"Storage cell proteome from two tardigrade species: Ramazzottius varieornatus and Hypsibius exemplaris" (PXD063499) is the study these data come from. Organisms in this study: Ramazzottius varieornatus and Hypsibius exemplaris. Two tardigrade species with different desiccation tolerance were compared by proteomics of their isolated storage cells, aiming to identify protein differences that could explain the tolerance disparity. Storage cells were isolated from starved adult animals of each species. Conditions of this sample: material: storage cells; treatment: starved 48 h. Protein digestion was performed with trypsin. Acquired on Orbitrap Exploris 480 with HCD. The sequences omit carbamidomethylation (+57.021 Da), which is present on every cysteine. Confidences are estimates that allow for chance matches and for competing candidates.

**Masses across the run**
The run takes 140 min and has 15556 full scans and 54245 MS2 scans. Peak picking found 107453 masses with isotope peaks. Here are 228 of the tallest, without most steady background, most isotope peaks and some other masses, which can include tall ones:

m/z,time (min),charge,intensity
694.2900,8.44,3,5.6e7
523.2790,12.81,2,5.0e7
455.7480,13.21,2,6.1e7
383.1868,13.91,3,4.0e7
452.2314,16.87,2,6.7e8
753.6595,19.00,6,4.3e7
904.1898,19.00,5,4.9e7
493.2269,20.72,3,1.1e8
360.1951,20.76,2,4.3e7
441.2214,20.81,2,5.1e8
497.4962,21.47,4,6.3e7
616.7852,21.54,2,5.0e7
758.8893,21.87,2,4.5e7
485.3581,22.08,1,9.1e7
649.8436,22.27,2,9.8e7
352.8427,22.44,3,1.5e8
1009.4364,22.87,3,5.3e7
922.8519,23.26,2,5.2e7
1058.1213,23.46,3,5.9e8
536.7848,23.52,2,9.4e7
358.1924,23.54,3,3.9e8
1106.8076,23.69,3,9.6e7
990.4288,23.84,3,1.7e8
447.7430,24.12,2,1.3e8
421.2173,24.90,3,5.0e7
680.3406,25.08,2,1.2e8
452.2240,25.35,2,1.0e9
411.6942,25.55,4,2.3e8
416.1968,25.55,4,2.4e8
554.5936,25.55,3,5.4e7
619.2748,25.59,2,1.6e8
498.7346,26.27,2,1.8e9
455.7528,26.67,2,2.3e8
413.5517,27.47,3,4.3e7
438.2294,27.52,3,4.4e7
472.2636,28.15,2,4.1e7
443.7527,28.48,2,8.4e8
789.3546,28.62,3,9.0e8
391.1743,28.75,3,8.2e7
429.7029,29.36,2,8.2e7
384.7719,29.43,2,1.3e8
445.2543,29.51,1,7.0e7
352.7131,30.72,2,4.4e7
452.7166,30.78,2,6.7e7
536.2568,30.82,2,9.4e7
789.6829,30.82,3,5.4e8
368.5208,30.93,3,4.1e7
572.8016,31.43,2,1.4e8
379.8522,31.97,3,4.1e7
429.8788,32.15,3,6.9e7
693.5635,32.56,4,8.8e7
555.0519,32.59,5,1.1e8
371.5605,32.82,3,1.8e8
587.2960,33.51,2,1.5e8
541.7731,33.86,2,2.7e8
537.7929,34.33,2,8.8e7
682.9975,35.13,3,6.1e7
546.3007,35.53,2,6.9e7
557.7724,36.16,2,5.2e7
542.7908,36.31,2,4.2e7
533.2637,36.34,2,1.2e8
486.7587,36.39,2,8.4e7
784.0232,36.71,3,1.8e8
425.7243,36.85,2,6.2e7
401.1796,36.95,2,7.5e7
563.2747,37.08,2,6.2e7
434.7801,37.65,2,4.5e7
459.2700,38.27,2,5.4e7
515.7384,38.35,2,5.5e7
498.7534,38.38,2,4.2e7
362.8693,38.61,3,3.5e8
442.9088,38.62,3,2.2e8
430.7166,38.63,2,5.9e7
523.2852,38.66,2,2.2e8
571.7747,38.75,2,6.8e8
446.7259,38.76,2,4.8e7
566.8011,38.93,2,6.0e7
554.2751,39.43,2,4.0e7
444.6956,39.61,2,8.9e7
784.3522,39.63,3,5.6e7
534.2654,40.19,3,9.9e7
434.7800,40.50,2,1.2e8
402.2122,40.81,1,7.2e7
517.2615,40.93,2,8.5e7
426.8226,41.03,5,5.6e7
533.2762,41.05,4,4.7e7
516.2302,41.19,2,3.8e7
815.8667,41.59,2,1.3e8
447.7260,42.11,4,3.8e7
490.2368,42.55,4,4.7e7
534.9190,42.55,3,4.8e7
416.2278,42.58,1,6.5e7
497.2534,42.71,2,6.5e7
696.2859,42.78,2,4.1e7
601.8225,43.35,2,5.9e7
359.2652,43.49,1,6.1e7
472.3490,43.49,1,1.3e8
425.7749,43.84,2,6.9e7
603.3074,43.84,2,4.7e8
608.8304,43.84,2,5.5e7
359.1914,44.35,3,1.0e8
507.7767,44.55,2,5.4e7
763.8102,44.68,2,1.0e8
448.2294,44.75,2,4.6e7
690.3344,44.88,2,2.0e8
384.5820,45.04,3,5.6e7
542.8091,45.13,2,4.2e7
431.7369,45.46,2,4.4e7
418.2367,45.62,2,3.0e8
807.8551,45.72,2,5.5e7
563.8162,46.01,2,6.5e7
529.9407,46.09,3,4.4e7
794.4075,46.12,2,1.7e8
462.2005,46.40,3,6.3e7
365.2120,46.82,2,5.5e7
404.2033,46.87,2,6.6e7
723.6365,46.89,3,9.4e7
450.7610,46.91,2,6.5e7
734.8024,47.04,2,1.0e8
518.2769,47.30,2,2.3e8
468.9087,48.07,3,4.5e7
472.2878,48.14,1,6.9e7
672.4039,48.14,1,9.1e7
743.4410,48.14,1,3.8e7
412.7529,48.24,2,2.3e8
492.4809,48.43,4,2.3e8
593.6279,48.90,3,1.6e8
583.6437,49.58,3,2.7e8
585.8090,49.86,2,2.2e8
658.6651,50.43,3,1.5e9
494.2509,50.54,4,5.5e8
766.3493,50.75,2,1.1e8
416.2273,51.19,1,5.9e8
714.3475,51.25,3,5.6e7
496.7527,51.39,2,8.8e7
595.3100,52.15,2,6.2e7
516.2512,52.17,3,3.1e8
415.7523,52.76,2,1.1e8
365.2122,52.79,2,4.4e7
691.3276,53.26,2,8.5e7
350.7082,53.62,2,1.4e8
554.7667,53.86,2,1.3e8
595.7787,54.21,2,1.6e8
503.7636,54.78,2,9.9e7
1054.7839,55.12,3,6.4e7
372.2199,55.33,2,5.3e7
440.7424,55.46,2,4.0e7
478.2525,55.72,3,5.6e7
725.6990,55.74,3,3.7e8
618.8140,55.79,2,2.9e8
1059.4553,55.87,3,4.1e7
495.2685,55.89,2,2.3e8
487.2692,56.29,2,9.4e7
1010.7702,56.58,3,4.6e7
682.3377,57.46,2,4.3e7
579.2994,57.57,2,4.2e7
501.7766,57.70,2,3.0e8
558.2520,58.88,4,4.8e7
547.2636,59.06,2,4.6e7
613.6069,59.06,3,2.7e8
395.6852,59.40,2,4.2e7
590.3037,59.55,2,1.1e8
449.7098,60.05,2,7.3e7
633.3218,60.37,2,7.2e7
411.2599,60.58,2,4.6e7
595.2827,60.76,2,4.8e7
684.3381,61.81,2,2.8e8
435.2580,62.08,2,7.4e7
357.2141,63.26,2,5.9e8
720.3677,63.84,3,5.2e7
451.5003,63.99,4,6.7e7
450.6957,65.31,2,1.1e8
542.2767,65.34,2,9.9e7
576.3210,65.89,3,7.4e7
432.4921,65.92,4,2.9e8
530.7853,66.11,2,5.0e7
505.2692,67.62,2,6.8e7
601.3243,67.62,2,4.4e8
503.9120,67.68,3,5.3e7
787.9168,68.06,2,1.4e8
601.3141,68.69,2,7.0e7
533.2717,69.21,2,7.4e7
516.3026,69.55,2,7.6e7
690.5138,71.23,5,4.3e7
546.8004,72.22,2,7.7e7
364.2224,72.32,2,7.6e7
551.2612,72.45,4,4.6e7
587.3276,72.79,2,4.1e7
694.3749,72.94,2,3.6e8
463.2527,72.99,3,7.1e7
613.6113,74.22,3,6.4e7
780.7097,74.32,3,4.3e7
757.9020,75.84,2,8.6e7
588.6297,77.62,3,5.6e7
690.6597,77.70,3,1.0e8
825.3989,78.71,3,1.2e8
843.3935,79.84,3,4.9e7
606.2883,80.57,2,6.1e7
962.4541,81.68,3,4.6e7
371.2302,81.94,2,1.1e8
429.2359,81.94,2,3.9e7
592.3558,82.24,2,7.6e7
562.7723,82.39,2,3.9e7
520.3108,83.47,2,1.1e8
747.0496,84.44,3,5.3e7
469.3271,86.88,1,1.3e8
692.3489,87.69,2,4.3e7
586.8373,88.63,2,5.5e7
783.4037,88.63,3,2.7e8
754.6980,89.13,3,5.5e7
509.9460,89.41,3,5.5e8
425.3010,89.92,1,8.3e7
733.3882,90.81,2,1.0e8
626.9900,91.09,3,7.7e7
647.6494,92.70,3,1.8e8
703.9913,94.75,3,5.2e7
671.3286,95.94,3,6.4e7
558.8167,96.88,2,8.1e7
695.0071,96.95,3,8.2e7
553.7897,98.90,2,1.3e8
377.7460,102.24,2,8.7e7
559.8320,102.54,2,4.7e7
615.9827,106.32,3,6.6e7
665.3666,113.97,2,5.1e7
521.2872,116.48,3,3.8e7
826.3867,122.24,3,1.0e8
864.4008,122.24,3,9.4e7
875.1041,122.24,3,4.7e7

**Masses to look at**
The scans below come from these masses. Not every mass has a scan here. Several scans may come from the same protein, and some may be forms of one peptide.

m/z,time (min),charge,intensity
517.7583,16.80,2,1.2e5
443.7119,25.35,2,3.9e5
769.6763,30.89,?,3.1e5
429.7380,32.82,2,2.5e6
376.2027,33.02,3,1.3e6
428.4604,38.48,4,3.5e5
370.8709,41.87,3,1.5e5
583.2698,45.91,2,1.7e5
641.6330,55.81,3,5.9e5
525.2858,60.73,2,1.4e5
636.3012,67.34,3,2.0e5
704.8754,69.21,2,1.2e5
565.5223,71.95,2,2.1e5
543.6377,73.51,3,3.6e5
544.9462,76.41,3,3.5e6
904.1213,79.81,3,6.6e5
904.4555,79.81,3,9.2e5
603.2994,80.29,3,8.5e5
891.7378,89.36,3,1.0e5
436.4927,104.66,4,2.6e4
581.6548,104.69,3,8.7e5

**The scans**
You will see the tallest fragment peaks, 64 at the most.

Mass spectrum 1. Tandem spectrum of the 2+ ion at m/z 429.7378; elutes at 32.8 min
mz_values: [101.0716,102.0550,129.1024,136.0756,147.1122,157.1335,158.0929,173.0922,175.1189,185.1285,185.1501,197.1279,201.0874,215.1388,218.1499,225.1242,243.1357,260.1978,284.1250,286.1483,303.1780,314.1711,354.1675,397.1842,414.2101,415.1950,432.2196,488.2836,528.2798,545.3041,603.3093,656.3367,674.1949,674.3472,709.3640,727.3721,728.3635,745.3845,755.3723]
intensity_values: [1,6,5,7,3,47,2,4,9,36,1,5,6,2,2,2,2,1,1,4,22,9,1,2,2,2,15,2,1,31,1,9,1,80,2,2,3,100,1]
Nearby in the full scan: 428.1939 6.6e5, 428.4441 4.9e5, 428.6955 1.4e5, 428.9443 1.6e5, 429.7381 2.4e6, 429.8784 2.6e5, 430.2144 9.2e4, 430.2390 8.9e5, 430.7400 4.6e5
Leading candidate: IAELEQR - very strong, 98%
Protein: Enoyl reductase (ER) domain-containing protein (RvY_04203-1, A0A1D1UQV3)
Peak assignments: 101.0716 = immonium Q; 102.0550 = immonium E; 157.1335 = a_2; 158.0929 = y_1-17; 173.0922 = int. AE-28; 175.1189 = y_1; 185.1285 = b_2; 201.0874 = int. AE; 215.1388 = int. EL-28; 225.1242 = int. EL-18; 243.1357 = int. EL; 286.1483 = y_2-17; 303.1780 = y_2; 314.1711 = b_3; 414.2101 = y_3-18; 415.1950 = y_3-17; 432.2196 = y_3; 528.2798 = y_4-17; 545.3041 = y_4; 656.3367 = y_5-18; 674.3472 = y_5; 727.3721 = y_6-18; 728.3635 = y_6-17; 745.3845 = y_6

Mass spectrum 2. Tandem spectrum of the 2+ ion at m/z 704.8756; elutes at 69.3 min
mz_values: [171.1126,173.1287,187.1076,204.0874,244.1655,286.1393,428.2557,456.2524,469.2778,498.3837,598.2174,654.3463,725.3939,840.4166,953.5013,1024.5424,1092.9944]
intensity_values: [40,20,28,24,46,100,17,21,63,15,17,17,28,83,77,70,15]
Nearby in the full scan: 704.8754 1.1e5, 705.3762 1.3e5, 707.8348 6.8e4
Leading candidate: GLDVAIDAANPGAPK - very strong, 99%
Protein: Enoyl reductase (ER) domain-containing protein (RvY_04203-1, A0A1D1UQV3)
Peak assignments: 171.1126 = b_2; 244.1655 = y_2; 286.1393 = b_3; 469.2778 = y_5; 725.3939 = y_8; 840.4166 = y_9; 953.5013 = y_10; 1024.5424 = y_11

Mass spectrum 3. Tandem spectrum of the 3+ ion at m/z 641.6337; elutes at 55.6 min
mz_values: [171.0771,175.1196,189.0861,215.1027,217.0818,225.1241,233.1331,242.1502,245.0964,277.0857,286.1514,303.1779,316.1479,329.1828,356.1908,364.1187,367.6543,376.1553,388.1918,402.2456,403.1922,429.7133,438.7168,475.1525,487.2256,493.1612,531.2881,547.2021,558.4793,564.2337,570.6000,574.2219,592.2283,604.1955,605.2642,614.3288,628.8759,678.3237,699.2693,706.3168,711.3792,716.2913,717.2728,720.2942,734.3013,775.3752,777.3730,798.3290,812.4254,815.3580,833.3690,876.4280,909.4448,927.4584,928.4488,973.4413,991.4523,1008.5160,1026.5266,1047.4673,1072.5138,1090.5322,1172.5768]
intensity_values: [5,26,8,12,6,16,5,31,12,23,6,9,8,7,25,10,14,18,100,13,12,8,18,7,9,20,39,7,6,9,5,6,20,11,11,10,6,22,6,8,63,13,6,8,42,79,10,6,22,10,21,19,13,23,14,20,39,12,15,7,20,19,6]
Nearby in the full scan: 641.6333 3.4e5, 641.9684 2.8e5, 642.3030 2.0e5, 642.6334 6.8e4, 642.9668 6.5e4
Leading candidate: LQSEM(ox)EVVDTPM(ox)EVQR - very strong, 99%
Protein: Enoyl reductase (ER) domain-containing protein (RvY_04203-1, A0A1D1UQV3)
Peak assignments: 175.1196 = y_1; 189.0861 = int. SE-28; 215.1027 = int. VD; 217.0818 = int. SE; 225.1241 = b_2-17; 242.1502 = b_2; 245.0964 = int. PM(ox); 277.0857 = int. EM(ox); 286.1514 = y_2-17; 303.1779 = y_2; 316.1479 = int. VDT; 329.1828 = b_3; 356.1908 = y_6-64^2; 364.1187 = int. SEM(ox); 376.1553 = int. M(ox)EV; 388.1918 = y_6^2; 402.2456 = y_3; 429.7133 = y_7-18^2; 438.7168 = y_7^2; 487.2256 = y_8-18^2; 493.1612 = int. SEM(ox)E; 531.2881 = y_4; 605.2642 = b_5; 614.3288 = y_5-64; 678.3237 = y_5; 711.3792 = y_6-64; 716.2913 = b_6-18; 717.2728 = b_6-17; 734.3013 = b_6; 775.3752 = y_6; 812.4254 = y_7-64; 815.3580 = b_7-18; 833.3690 = b_7; 876.4280 = y_7; 927.4584 = y_8-64; 973.4413 = y_8-18; 991.4523 = y_8; 1026.5266 = y_9-64; 1047.4673 = b_9; 1072.5138 = y_9-18; 1090.5322 = y_9; 1172.5768 = y_10-17

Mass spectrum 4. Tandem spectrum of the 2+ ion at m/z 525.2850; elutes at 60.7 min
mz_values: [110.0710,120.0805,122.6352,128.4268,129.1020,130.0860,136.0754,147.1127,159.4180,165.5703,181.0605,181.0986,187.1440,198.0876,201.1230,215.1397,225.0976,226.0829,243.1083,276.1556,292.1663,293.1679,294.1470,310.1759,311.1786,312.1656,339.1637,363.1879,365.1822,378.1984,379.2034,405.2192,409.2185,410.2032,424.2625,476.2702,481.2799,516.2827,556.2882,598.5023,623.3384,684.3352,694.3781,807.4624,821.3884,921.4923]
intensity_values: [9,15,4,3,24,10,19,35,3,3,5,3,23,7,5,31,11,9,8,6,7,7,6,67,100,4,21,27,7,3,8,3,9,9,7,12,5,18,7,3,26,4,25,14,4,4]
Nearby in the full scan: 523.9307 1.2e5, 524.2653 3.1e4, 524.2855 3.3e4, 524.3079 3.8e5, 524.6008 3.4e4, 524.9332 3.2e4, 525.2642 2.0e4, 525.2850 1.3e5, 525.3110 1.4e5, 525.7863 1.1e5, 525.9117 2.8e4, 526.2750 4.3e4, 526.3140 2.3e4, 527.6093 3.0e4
Leading candidate: QNLAFISEK - very strong, 99%
Protein: Uncharacterized protein (RvY_14031, A0A1D1VS04)
Peak assignments: 120.0805 = immonium F; 129.1020 = y_1-18; 130.0860 = y_1-17; 147.1127 = y_1; 201.1230 = int. IS; 225.0976 = b_2-18; 226.0829 = b_2-17; 243.1083 = b_2; 276.1556 = y_2; 339.1637 = b_3-17; 363.1879 = y_3; 409.2185 = b_4-18; 410.2032 = b_4-17; 476.2702 = y_4; 516.2827 = parent-18^2; 556.2882 = b_5-18; 623.3384 = y_5; 694.3781 = y_6; 807.4624 = y_7; 921.4923 = y_8

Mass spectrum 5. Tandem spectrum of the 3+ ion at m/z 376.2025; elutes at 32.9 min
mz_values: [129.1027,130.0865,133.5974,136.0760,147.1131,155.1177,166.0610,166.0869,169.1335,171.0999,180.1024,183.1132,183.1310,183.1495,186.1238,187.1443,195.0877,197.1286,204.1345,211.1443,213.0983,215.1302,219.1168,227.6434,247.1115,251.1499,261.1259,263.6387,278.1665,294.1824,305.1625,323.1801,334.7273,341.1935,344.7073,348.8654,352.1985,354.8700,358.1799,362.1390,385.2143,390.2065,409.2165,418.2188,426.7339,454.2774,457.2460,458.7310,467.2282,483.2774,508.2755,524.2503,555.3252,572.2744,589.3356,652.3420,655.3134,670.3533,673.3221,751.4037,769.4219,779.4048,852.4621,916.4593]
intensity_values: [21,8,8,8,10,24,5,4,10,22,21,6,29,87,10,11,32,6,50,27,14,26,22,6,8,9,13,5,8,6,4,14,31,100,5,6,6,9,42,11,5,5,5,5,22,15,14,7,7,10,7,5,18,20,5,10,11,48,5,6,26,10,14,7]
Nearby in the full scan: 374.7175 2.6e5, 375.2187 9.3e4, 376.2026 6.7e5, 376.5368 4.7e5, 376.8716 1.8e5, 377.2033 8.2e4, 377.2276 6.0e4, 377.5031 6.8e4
Leading candidate: PIM(ox)VDTIHGK - very strong, 99%
Protein: Enoyl reductase (ER) domain-containing protein (RvY_04203-1, A0A1D1UQV3)
Peak assignments: 129.1027 = y_1-18; 130.0865 = y_1-17; 147.1131 = y_1; 171.0999 = y_3^2; 183.1495 = a_2; 186.1238 = y_2-18; 195.0877 = int. HG; 204.1345 = y_2; 211.1443 = b_2; 219.1168 = int. M(ox)V-28; 227.6434 = y_4^2; 247.1115 = int. M(ox)V; 251.1499 = int. IH; 261.1259 = int. IM(ox); 278.1665 = y_5^2; 294.1824 = b_3-64; 323.1801 = y_3-18; 341.1935 = y_3; 352.1985 = int. TIH; 354.8700 = parent-64^3; 358.1799 = b_3; 362.1390 = int. M(ox)VD; 385.2143 = y_7^2; 409.2165 = int. TIHG; 426.7339 = y_8-64^2; 454.2774 = y_4; 457.2460 = b_4; 458.7310 = y_8^2; 467.2282 = int. DTIH; 508.2755 = b_5-64; 555.3252 = y_5; 572.2744 = b_5; 652.3420 = y_6-18; 655.3134 = b_6-18; 670.3533 = y_6; 673.3221 = b_6; 751.4037 = y_7-18; 769.4219 = y_7; 852.4621 = y_8-64; 916.4593 = y_8

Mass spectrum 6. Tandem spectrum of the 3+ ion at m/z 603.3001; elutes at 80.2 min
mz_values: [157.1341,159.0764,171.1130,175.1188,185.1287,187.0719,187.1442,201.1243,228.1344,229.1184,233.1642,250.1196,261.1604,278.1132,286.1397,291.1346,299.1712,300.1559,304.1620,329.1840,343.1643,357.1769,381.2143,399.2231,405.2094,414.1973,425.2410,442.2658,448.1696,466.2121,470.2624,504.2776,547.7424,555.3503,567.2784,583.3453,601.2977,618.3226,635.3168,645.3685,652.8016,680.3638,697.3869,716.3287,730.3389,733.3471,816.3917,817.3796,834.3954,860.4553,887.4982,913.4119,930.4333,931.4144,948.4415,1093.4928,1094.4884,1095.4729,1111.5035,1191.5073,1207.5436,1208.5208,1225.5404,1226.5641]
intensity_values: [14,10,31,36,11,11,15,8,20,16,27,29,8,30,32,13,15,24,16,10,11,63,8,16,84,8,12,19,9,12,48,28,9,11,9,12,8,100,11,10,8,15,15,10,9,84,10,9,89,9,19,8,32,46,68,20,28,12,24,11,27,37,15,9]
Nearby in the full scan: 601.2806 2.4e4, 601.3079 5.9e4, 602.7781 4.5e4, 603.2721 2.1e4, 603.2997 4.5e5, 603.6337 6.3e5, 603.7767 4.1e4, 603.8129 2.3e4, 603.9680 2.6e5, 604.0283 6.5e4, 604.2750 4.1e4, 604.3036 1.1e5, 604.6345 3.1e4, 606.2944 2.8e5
Leading candidate: LGIDAINYNTDNVTER - very strong, 99%
Protein: Enoyl reductase (ER) domain-containing protein (RvY_04203-1, A0A1D1UQV3)
Peak assignments: 157.1341 = int. AI-28; 159.0764 = int. DA-28; 171.1130 = b_2; 175.1188 = y_1; 185.1287 = int. AI; 187.0719 = int. DA; 201.1243 = int. VT; 228.1344 = int. IN; 229.1184 = int. ID; 250.1196 = int. NY-28; 278.1132 = int. NY; 286.1397 = int. GID; 299.1712 = int. AIN; 300.1559 = int. IDA; 304.1620 = y_2; 357.1769 = int. GIDA; 381.2143 = b_4-18; 399.2231 = b_4; 405.2094 = y_3; 414.1973 = int. DAIN; 442.2658 = a_5; 466.2121 = y_8-17^2; 470.2624 = b_5; 504.2776 = y_4; 547.7424 = y_9-17^2; 555.3503 = a_6; 583.3453 = b_6; 601.2977 = y_5-17; 618.3226 = y_5; 680.3638 = b_7-17; 697.3869 = b_7; 716.3287 = y_6-17; 733.3471 = y_6; 816.3917 = y_7-18; 834.3954 = y_7; 860.4553 = b_8; 930.4333 = y_8-18; 931.4144 = y_8-17; 948.4415 = y_8; 1093.4928 = y_9-18; 1111.5035 = y_9; 1207.5436 = y_10-18; 1208.5208 = y_10-17; 1225.5404 = y_10

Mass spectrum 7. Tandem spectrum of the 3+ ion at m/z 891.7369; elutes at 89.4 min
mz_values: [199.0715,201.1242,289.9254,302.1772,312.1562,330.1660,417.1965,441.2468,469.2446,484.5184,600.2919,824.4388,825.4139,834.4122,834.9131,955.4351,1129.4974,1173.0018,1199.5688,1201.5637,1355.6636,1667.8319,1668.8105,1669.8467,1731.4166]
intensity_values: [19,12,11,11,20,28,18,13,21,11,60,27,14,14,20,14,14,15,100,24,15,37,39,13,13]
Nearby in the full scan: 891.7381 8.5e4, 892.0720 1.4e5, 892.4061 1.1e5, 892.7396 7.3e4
Leading candidate: (ac)-SSLSGGSSDADPNTGVPYDWEAYKK - strong, 90%
Protein: Cathepsin propeptide inhibitor domain-containing protein (RvY_04039-1, A0A1D1UQY2)
Peak assignments: 199.0715 = b_2-18; 201.1242 = int. SL; 312.1562 = b_3-18; 330.1660 = b_3; 417.1965 = b_4; 469.2446 = int. PNTGV; 600.2919 = y_9^2; 824.4388 = y_6; 825.4139 = y_14-18^2; 834.4122 = y_14^2; 834.9131 = y_14^2+i; 1199.5688 = y_9; 1355.6636 = y_11; 1667.8319 = y_14

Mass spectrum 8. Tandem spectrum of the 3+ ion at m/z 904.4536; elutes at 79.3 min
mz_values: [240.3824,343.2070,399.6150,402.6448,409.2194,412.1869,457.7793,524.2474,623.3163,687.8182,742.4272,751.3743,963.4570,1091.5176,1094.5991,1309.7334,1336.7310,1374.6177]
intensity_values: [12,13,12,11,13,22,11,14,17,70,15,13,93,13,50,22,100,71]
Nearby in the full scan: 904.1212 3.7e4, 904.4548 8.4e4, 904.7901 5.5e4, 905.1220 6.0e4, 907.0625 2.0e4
Leading candidate: VFLRPEPPSAIEPGEQPDQVDAYR with an M+1 precursor - strong, 90%
Protein: Enoyl reductase (ER) domain-containing protein (RvY_04203-1, A0A1D1UQV3)
Peak assignments: 409.2194 = y_3; 412.1869 = int. PGEQ; 524.2474 = y_4; 623.3163 = y_5; 687.8182 = y_12^2; 742.4272 = b_6; 751.3743 = y_6; 963.4570 = y_8; 1091.5176 = y_9; 1094.5991 = b_10; 1336.7310 = b_12; 1374.6177 = y_12

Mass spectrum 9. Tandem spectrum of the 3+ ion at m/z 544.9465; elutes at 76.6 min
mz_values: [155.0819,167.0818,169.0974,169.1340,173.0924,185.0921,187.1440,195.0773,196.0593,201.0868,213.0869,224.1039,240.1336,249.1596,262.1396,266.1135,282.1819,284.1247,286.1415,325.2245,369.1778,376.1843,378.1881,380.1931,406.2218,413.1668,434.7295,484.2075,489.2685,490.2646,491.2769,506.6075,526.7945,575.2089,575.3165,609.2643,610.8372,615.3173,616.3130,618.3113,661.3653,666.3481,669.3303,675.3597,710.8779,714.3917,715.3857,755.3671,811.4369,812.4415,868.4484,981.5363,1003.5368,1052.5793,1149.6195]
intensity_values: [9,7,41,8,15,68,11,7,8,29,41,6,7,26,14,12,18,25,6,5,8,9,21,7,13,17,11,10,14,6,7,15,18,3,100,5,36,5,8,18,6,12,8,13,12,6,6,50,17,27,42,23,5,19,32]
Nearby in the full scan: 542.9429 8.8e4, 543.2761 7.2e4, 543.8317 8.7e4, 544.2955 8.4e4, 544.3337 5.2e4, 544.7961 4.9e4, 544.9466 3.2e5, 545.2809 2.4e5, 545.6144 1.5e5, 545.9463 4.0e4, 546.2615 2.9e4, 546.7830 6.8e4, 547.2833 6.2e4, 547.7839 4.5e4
Leading candidate: DPAEAPAILHELNDK - very strong, 99%
Protein: NADPH-dependent FMN reductase-like domain-containing protein (RvY_00441-1, A0A1D1UJ34)
Peak assignments: 169.0974 = int. PA; 173.0924 = int. AE-28; 185.0921 = a_2; 195.0773 = b_2-18; 201.0868 = int. AE; 213.0869 = b_2; 240.1336 = int. APA; 262.1396 = y_2; 266.1135 = b_3-18; 282.1819 = int. PAI; 284.1247 = b_3; 369.1778 = y_6-18^2; 376.1843 = y_3; 378.1881 = y_6^2; 380.1931 = int. LHE; 413.1668 = b_4; 434.7295 = y_7^2; 484.2075 = b_5; 489.2685 = y_4; 491.2769 = y_8^2; 506.6075 = y_14^3; 526.7945 = y_9^2; 575.3165 = y_10^2; 610.8372 = y_11^2; 618.3113 = y_5; 661.3653 = int. PAILHE; 666.3481 = y_12-18^2; 675.3597 = y_12^2; 710.8779 = y_13^2; 755.3671 = y_6; 868.4484 = y_7; 981.5363 = y_8; 1052.5793 = y_9; 1149.6195 = y_10

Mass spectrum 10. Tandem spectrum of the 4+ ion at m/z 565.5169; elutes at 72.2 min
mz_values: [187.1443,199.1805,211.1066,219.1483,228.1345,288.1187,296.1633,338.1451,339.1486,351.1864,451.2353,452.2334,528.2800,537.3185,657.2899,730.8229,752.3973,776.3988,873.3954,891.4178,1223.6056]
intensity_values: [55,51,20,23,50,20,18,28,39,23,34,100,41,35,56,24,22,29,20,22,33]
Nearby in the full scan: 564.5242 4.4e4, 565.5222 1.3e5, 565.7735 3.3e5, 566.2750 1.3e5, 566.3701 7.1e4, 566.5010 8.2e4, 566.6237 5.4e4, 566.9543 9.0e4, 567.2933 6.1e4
Leading candidate: no peptide assigned

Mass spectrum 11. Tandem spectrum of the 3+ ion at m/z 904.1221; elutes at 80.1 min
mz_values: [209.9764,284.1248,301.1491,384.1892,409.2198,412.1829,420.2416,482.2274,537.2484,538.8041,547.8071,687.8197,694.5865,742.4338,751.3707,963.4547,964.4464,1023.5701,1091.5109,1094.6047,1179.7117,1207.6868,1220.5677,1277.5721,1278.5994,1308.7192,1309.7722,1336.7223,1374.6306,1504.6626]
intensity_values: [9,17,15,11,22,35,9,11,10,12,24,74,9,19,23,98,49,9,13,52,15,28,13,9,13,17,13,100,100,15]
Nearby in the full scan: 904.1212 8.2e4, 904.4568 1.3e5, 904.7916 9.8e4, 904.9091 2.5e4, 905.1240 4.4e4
Leading candidate: VFLRPEPPSAIEPGEQPDQVDAYR - very strong, 99%
Protein: Enoyl reductase (ER) domain-containing protein (RvY_04203-1, A0A1D1UQV3)
Peak assignments: 284.1248 = int. EPG; 409.2198 = y_3; 412.1829 = int. PGEQ; 420.2416 = b_7^2; 482.2274 = y_8^2; 537.2484 = y_9-18^2; 538.8041 = b_10-18^2; 547.8071 = b_10^2; 687.8197 = y_12^2; 742.4338 = b_6; 751.3707 = y_6; 963.4547 = y_8; 1023.5701 = b_9; 1091.5109 = y_9; 1094.6047 = b_10; 1207.6868 = b_11; 1220.5677 = y_10; 1277.5721 = y_11; 1336.7223 = b_12; 1374.6306 = y_12

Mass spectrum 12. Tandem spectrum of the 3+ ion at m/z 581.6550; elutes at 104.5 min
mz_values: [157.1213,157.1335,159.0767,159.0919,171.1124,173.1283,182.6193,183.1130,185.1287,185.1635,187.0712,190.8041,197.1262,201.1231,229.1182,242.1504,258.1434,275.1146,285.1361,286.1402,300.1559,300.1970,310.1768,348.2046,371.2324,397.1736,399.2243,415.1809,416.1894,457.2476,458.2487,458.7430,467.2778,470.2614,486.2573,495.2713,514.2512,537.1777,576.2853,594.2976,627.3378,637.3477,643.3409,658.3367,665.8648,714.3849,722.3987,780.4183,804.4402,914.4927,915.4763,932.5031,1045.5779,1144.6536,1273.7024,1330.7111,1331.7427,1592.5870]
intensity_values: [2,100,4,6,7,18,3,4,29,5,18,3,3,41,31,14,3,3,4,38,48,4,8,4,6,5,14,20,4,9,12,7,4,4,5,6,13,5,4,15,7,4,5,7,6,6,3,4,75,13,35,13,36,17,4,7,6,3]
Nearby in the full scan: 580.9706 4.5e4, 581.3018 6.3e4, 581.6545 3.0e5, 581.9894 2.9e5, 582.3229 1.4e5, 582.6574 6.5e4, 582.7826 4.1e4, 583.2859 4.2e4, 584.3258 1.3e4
Leading candidate: ALDLGEVIQPLHFYK - very strong, 99%
Protein: NADPH-dependent FMN reductase-like domain-containing protein (RvY_00441-1, A0A1D1UJ34)
Peak assignments: 157.1335 = a_2; 159.0767 = int. GE-28; 171.1124 = int. LG; 185.1287 = b_2; 187.0712 = int. GE; 201.1231 = int. LD-28; 229.1182 = int. LD; 242.1504 = int. IQ; 285.1361 = int. HF; 286.1402 = int. DLG; 300.1559 = b_3; 310.1768 = y_2; 348.2046 = int. PLH; 399.2243 = int. LDLG; 415.1809 = int. DLGE; 457.2476 = y_3; 458.2487 = y_7-17^2; 470.2614 = b_5; 495.2713 = int. PLHF; 594.2976 = y_4; 637.3477 = y_10^2; 658.3367 = int. PLHFY; 665.8648 = y_11^2; 722.3987 = y_12^2; 804.4402 = y_6; 915.4763 = y_7-17; 932.5031 = y_7; 1045.5779 = y_8; 1144.6536 = y_9; 1273.7024 = y_10; 1330.7111 = y_11

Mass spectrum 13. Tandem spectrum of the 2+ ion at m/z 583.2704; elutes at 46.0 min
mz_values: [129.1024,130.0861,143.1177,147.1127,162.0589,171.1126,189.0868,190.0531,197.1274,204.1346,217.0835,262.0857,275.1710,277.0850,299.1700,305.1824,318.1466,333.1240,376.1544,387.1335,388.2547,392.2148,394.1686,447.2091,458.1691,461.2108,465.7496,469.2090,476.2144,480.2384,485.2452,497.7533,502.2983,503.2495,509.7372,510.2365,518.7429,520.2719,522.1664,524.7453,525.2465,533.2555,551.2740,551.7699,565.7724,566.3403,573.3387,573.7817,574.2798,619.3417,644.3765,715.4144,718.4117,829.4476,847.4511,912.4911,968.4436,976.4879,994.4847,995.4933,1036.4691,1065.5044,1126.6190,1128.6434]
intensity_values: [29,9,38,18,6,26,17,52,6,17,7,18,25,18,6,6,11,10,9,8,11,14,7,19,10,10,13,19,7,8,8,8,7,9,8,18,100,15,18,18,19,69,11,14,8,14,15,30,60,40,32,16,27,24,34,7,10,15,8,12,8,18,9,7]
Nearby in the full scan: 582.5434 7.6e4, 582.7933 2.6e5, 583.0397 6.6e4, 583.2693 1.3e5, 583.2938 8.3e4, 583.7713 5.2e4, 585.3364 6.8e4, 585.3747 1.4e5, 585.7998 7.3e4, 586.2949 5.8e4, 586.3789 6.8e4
Leading candidate: (ac)-M(ox)M(ox)NAAANIAGK - very strong, 99%
Protein: Enoyl reductase (ER) domain-containing protein (RvY_04203-1, A0A1D1UQV3)
Peak assignments: 129.1024 = y_1-18; 130.0861 = y_1-17; 147.1127 = y_1; 162.0589 = a_1; 190.0531 = b_1; 204.1346 = y_2; 275.1710 = y_3; 299.1700 = int. ANI; 333.1240 = int. M(ox)NA; 387.1335 = b_3-64; 388.2547 = y_4; 458.1691 = b_4-64; 480.2384 = y_10-17^2; 502.2983 = y_5; 522.1664 = b_4; 551.2740 = parent-64^2; 573.3387 = y_6; 644.3765 = y_7; 715.4144 = y_8; 829.4476 = y_9; 912.4911 = y_10-64; 976.4879 = y_10

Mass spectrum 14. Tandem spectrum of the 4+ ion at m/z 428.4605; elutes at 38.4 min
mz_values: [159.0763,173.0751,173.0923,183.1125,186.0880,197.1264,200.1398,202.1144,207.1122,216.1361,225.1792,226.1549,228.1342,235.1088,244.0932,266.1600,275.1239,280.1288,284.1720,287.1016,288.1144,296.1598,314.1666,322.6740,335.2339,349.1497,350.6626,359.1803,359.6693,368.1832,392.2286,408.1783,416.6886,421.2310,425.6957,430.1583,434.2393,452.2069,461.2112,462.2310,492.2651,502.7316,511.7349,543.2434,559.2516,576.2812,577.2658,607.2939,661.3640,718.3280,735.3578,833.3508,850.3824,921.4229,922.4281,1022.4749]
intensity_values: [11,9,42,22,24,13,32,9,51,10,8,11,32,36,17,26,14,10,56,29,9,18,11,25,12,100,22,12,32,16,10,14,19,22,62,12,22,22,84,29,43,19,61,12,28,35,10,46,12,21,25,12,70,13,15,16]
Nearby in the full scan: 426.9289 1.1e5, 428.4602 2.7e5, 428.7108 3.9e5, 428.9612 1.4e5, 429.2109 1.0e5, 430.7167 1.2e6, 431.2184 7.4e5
Leading candidate: YANLNITADQDAHHK - very strong, 99%
Protein: Cathepsin propeptide inhibitor domain-containing protein (RvY_04039-1, A0A1D1UQY2)
Peak assignments: 173.0923 = int. TA; 186.0880 = int. AN; 200.1398 = int. NL-28; 207.1122 = a_2; 228.1342 = int. NL; 235.1088 = b_2; 244.0932 = int. DQ; 266.1600 = y_2-18; 275.1239 = int. HH; 284.1720 = y_2; 349.1497 = b_3; 359.1803 = y_6-18^2; 359.6693 = y_6-17^2; 368.1832 = y_6^2; 416.6886 = y_7-18^2; 421.2310 = y_3; 425.6957 = y_7^2; 430.1583 = int. ADQD; 434.2393 = a_4; 452.2069 = y_8-18^2; 461.2112 = y_8^2; 462.2310 = b_4; 492.2651 = y_4; 502.7316 = y_9-18^2; 511.7349 = y_9^2; 559.2516 = b_5-17; 576.2812 = b_5; 607.2939 = y_5; 718.3280 = y_6-17; 735.3578 = y_6; 833.3508 = y_7-17; 850.3824 = y_7; 921.4229 = y_8; 922.4281 = y_8+i; 1022.4749 = y_9

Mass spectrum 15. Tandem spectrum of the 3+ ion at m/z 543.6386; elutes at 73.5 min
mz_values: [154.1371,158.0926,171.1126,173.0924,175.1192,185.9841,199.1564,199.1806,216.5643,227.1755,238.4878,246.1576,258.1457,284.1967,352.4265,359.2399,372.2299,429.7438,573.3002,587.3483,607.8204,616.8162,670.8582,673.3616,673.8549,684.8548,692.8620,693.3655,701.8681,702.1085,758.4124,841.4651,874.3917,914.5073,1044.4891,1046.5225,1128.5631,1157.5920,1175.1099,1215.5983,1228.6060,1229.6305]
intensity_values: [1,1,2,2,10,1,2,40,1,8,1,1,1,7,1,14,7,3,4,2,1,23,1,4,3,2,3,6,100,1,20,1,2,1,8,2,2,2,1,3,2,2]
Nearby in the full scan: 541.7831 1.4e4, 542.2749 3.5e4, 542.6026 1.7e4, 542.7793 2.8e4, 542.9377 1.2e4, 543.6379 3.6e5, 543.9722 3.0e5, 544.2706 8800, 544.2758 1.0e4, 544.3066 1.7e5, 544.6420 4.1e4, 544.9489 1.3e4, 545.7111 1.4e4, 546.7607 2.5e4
Leading candidate: IIGISGTEDRLDIAR - very strong, 99%
Protein: Enoyl reductase (ER) domain-containing protein (RvY_04203-1, A0A1D1UQV3)
Peak assignments: 158.0926 = y_1-17; 171.1126 = int. IG; 175.1192 = y_1; 199.1806 = a_2; 227.1755 = b_2; 246.1576 = y_2; 258.1457 = int. GIS; 284.1967 = b_3; 359.2399 = y_3; 372.2299 = y_6^2; 429.7438 = y_7^2; 573.3002 = y_10^2; 587.3483 = y_5; 616.8162 = y_11^2; 673.3616 = y_12^2; 692.8620 = y_13-18^2; 701.8681 = y_13^2; 758.4124 = y_14^2; 1128.5631 = y_10-17; 1215.5983 = y_11-17

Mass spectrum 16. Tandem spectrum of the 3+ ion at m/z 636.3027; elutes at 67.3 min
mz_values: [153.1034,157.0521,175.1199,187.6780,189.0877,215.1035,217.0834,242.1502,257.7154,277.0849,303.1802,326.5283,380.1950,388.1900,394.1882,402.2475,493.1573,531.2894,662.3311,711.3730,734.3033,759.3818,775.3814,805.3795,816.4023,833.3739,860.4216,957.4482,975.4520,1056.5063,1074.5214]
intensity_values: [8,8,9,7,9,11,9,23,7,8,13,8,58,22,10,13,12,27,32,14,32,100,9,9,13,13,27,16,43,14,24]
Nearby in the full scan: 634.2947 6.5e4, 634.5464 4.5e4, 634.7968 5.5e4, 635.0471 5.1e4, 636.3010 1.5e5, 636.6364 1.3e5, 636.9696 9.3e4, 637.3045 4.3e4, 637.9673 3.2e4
Relative to scan 3, this peptide measures about 15.99 Da lighter. The peaks in common include scan 3's b_2, b_6, b_7, y_1, y_2, y_3 and y_4. Shifted by that mass, divided by the ion's charge: scan 3's y_5 to 662.3311, y_6 to 759.3818, y_6^2 to 380.1950, y_7 to 860.4216, y_8 to 975.4520.
Leading candidate: LQSEM(ox)EVVDTPMEVQR - very strong, 99%
Protein: Enoyl reductase (ER) domain-containing protein (RvY_04203-1, A0A1D1UQV3)
Peak assignments: 175.1199 = y_1; 189.0877 = int. SE-28; 215.1035 = int. VD; 217.0834 = int. SE; 242.1502 = b_2; 277.0849 = int. EM(ox); 303.1802 = y_2; 380.1950 = y_6^2; 402.2475 = y_3; 493.1573 = int. SEM(ox)E; 531.2894 = y_4; 662.3311 = y_5; 734.3033 = b_6; 759.3818 = y_6; 805.3795 = a_7; 833.3739 = b_7; 860.4216 = y_7; 957.4482 = y_8-18; 975.4520 = y_8; 1056.5063 = y_9-18; 1074.5214 = y_9

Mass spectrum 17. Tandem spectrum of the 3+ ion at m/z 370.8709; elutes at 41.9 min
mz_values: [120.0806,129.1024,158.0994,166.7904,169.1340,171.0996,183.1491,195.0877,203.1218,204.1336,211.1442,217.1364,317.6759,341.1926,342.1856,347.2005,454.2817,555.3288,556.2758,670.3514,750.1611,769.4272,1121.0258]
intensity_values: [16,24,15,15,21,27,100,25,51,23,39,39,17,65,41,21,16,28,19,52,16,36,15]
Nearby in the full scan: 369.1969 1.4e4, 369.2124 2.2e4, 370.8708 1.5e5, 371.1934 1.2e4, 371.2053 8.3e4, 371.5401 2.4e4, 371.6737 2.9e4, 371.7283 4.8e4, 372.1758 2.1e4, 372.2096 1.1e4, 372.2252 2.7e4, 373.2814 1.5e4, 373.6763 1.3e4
Against scan 5, the neutral mass is about 15.99 Da lighter. Shared peaks include that scan's b_2, y_2, y_3, y_3^2, y_4, y_5, y_6 and y_7. Moved by the same mass: that scan's b_3 to 342.1856, b_5 to 556.2758.
Leading candidate: PIMVDTIHGK - very strong, 99%
Protein: Enoyl reductase (ER) domain-containing protein (RvY_04203-1, A0A1D1UQV3)
Peak assignments: 129.1024 = y_1-18; 171.0996 = y_3^2; 183.1491 = a_2; 195.0877 = int. HG; 204.1336 = y_2; 211.1442 = b_2; 341.1926 = y_3; 342.1856 = b_3; 454.2817 = y_4; 555.3288 = y_5; 556.2758 = b_5; 670.3514 = y_6; 769.4272 = y_7

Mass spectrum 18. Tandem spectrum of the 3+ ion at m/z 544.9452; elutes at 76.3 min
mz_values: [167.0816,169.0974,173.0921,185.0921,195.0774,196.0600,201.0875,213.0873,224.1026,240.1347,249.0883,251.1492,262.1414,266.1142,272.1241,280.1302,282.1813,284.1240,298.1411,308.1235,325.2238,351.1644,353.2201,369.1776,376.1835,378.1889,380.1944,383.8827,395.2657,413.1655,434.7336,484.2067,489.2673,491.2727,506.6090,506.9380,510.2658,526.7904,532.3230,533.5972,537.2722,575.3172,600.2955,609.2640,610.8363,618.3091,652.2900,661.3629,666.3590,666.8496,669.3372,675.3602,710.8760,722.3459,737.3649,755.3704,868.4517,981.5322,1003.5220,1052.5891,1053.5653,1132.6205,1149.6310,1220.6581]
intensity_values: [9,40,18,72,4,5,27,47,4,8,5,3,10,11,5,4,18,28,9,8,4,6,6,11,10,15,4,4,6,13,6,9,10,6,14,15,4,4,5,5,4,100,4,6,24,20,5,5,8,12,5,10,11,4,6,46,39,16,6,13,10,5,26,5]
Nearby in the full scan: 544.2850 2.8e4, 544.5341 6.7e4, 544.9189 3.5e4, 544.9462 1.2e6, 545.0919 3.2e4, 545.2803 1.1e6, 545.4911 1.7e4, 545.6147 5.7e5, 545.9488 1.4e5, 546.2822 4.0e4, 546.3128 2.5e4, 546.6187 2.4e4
The same precursor as scan 9 and at about the same time. Recurring here: scan 9's y_8, y_8^2, y_9^2, y_10, y_10^2, y_11^2, y_12^2 and y_13^2.
Leading candidate: DPAEAPAILHELNDK - very strong, 99%
Protein: NADPH-dependent FMN reductase-like domain-containing protein (RvY_00441-1, A0A1D1UJ34)
Peak assignments: 169.0974 = int. PA; 173.0921 = int. AE-28; 185.0921 = a_2; 195.0774 = b_2-18; 201.0875 = int. AE; 213.0873 = b_2; 240.1347 = int. APA; 251.1492 = int. LH; 262.1414 = y_2; 266.1142 = b_3-18; 272.1241 = int. AEA; 280.1302 = int. PAE-18; 282.1813 = int. PAI; 284.1240 = b_3; 298.1411 = int. PAE; 353.2201 = int. APAI; 369.1776 = int. PAEA; 376.1835 = y_3; 378.1889 = y_6^2; 380.1944 = int. LHE; 395.2657 = int. PAIL; 413.1655 = b_4; 434.7336 = y_7^2; 484.2067 = b_5; 489.2673 = y_4; 491.2727 = y_8^2; 526.7904 = y_9^2; 532.3230 = int. PAILH; 575.3172 = y_10^2; 600.2955 = y_5-18; 610.8363 = y_11^2; 618.3091 = y_5; 652.2900 = b_7; 661.3629 = int. PAILHE; 666.3590 = y_12-18^2; 666.8496 = y_12-17^2; 675.3602 = y_12^2; 710.8760 = y_13^2; 737.3649 = y_6-18; 755.3704 = y_6; 868.4517 = y_7; 981.5322 = y_8; 1149.6310 = y_10; 1220.6581 = y_11

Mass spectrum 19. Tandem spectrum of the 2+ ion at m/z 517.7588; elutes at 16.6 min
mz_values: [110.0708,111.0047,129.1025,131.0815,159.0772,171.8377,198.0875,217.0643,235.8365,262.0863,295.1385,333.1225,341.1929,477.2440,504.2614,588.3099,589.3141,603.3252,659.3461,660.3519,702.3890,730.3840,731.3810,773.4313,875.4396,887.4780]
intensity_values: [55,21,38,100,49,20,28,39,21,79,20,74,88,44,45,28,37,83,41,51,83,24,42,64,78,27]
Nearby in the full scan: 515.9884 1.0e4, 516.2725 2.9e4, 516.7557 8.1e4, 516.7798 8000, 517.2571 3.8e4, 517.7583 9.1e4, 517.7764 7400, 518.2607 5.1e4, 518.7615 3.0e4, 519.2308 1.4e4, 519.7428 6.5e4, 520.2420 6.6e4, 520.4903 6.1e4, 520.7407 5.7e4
Leading candidate: M(ox)NAVVYHGK - very strong, 99%
Protein: Enoyl reductase (ER) domain-containing protein (RvY_04203-1, A0A1D1UQV3)
Peak assignments: 110.0708 = immonium H; 129.1025 = y_1-18; 198.0875 = b_2-64; 262.0863 = b_2; 333.1225 = b_3; 341.1929 = y_3; 504.2614 = y_4; 603.3252 = y_5; 702.3890 = y_6; 773.4313 = y_7; 887.4780 = y_8

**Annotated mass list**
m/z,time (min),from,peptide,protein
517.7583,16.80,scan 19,M(ox)NAVVYHGK,Enoyl reductase (ER) domain-containing protein (A0A1D1UQV3)
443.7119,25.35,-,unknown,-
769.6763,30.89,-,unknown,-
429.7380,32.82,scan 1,IAELEQR,Enoyl reductase (ER) domain-containing protein (A0A1D1UQV3)
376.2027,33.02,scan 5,PIM(ox)VDTIHGK,Enoyl reductase (ER) domain-containing protein (A0A1D1UQV3)
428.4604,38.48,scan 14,YANLNITADQDAHHK,Cathepsin propeptide inhibitor domain-containing protein (A0A1D1UQY2)
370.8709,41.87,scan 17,PIMVDTIHGK,Enoyl reductase (ER) domain-containing protein (A0A1D1UQV3)
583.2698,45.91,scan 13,(ac)-M(ox)M(ox)NAAANIAGK,Enoyl reductase (ER) domain-containing protein (A0A1D1UQV3)
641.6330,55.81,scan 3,LQSEM(ox)EVVDTPM(ox)EVQR,Enoyl reductase (ER) domain-containing protein (A0A1D1UQV3)
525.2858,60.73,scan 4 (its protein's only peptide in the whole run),QNLAFISEK,Uncharacterized protein (A0A1D1VS04) (rests on one peptide)
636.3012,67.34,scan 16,LQSEM(ox)EVVDTPMEVQR,Enoyl reductase (ER) domain-containing protein (A0A1D1UQV3)
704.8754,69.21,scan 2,GLDVAIDAANPGAPK,Enoyl reductase (ER) domain-containing protein (A0A1D1UQV3)
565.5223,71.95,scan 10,unknown,-
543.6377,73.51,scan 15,IIGISGTEDRLDIAR,Enoyl reductase (ER) domain-containing protein (A0A1D1UQV3)
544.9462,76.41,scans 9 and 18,DPAEAPAILHELNDK,NADPH-dependent FMN reductase-like domain-containing protein (A0A1D1UJ34)
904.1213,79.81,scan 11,VFLRPEPPSAIEPGEQPDQVDAYR,Enoyl reductase (ER) domain-containing protein (A0A1D1UQV3)
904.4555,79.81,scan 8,VFLRPEPPSAIEPGEQPDQVDAYR with an M+1 precursor,Enoyl reductase (ER) domain-containing protein (A0A1D1UQV3)
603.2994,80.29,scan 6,LGIDAINYNTDNVTER,Enoyl reductase (ER) domain-containing protein (A0A1D1UQV3)
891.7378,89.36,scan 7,(ac)-SSLSGGSSDADPNTGVPYDWEAYKK,Cathepsin propeptide inhibitor domain-containing protein (A0A1D1UQY2)
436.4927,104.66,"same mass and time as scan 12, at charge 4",ALDLGEVIQPLHFYK,NADPH-dependent FMN reductase-like domain-containing protein (A0A1D1UJ34)
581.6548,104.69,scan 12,ALDLGEVIQPLHFYK,NADPH-dependent FMN reductase-like domain-containing protein (A0A1D1UJ34)

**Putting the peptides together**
- Scans 1, 2, 3, 5, 6, 8, 11, 13, 15, 16, 17 and 19: 9 peptides of Enoyl reductase (ER) domain-containing protein (RvY_04203-1, A0A1D1UQV3). These scans cover residues 1-11, 46-54, 65-74, 258-272, 275-312, 425-448 and 455-470 of its 491 residues.
- Scans 7 and 14: 2 peptides of Cathepsin propeptide inhibitor domain-containing protein (RvY_04039-1, A0A1D1UQY2). These scans cover residues 2-41 of its 99 residues.
- Scans 9, 12 and 18: 2 peptides of NADPH-dependent FMN reductase-like domain-containing protein (RvY_00441-1, A0A1D1UJ34). These scans cover residues 47-76 of its 200 residues.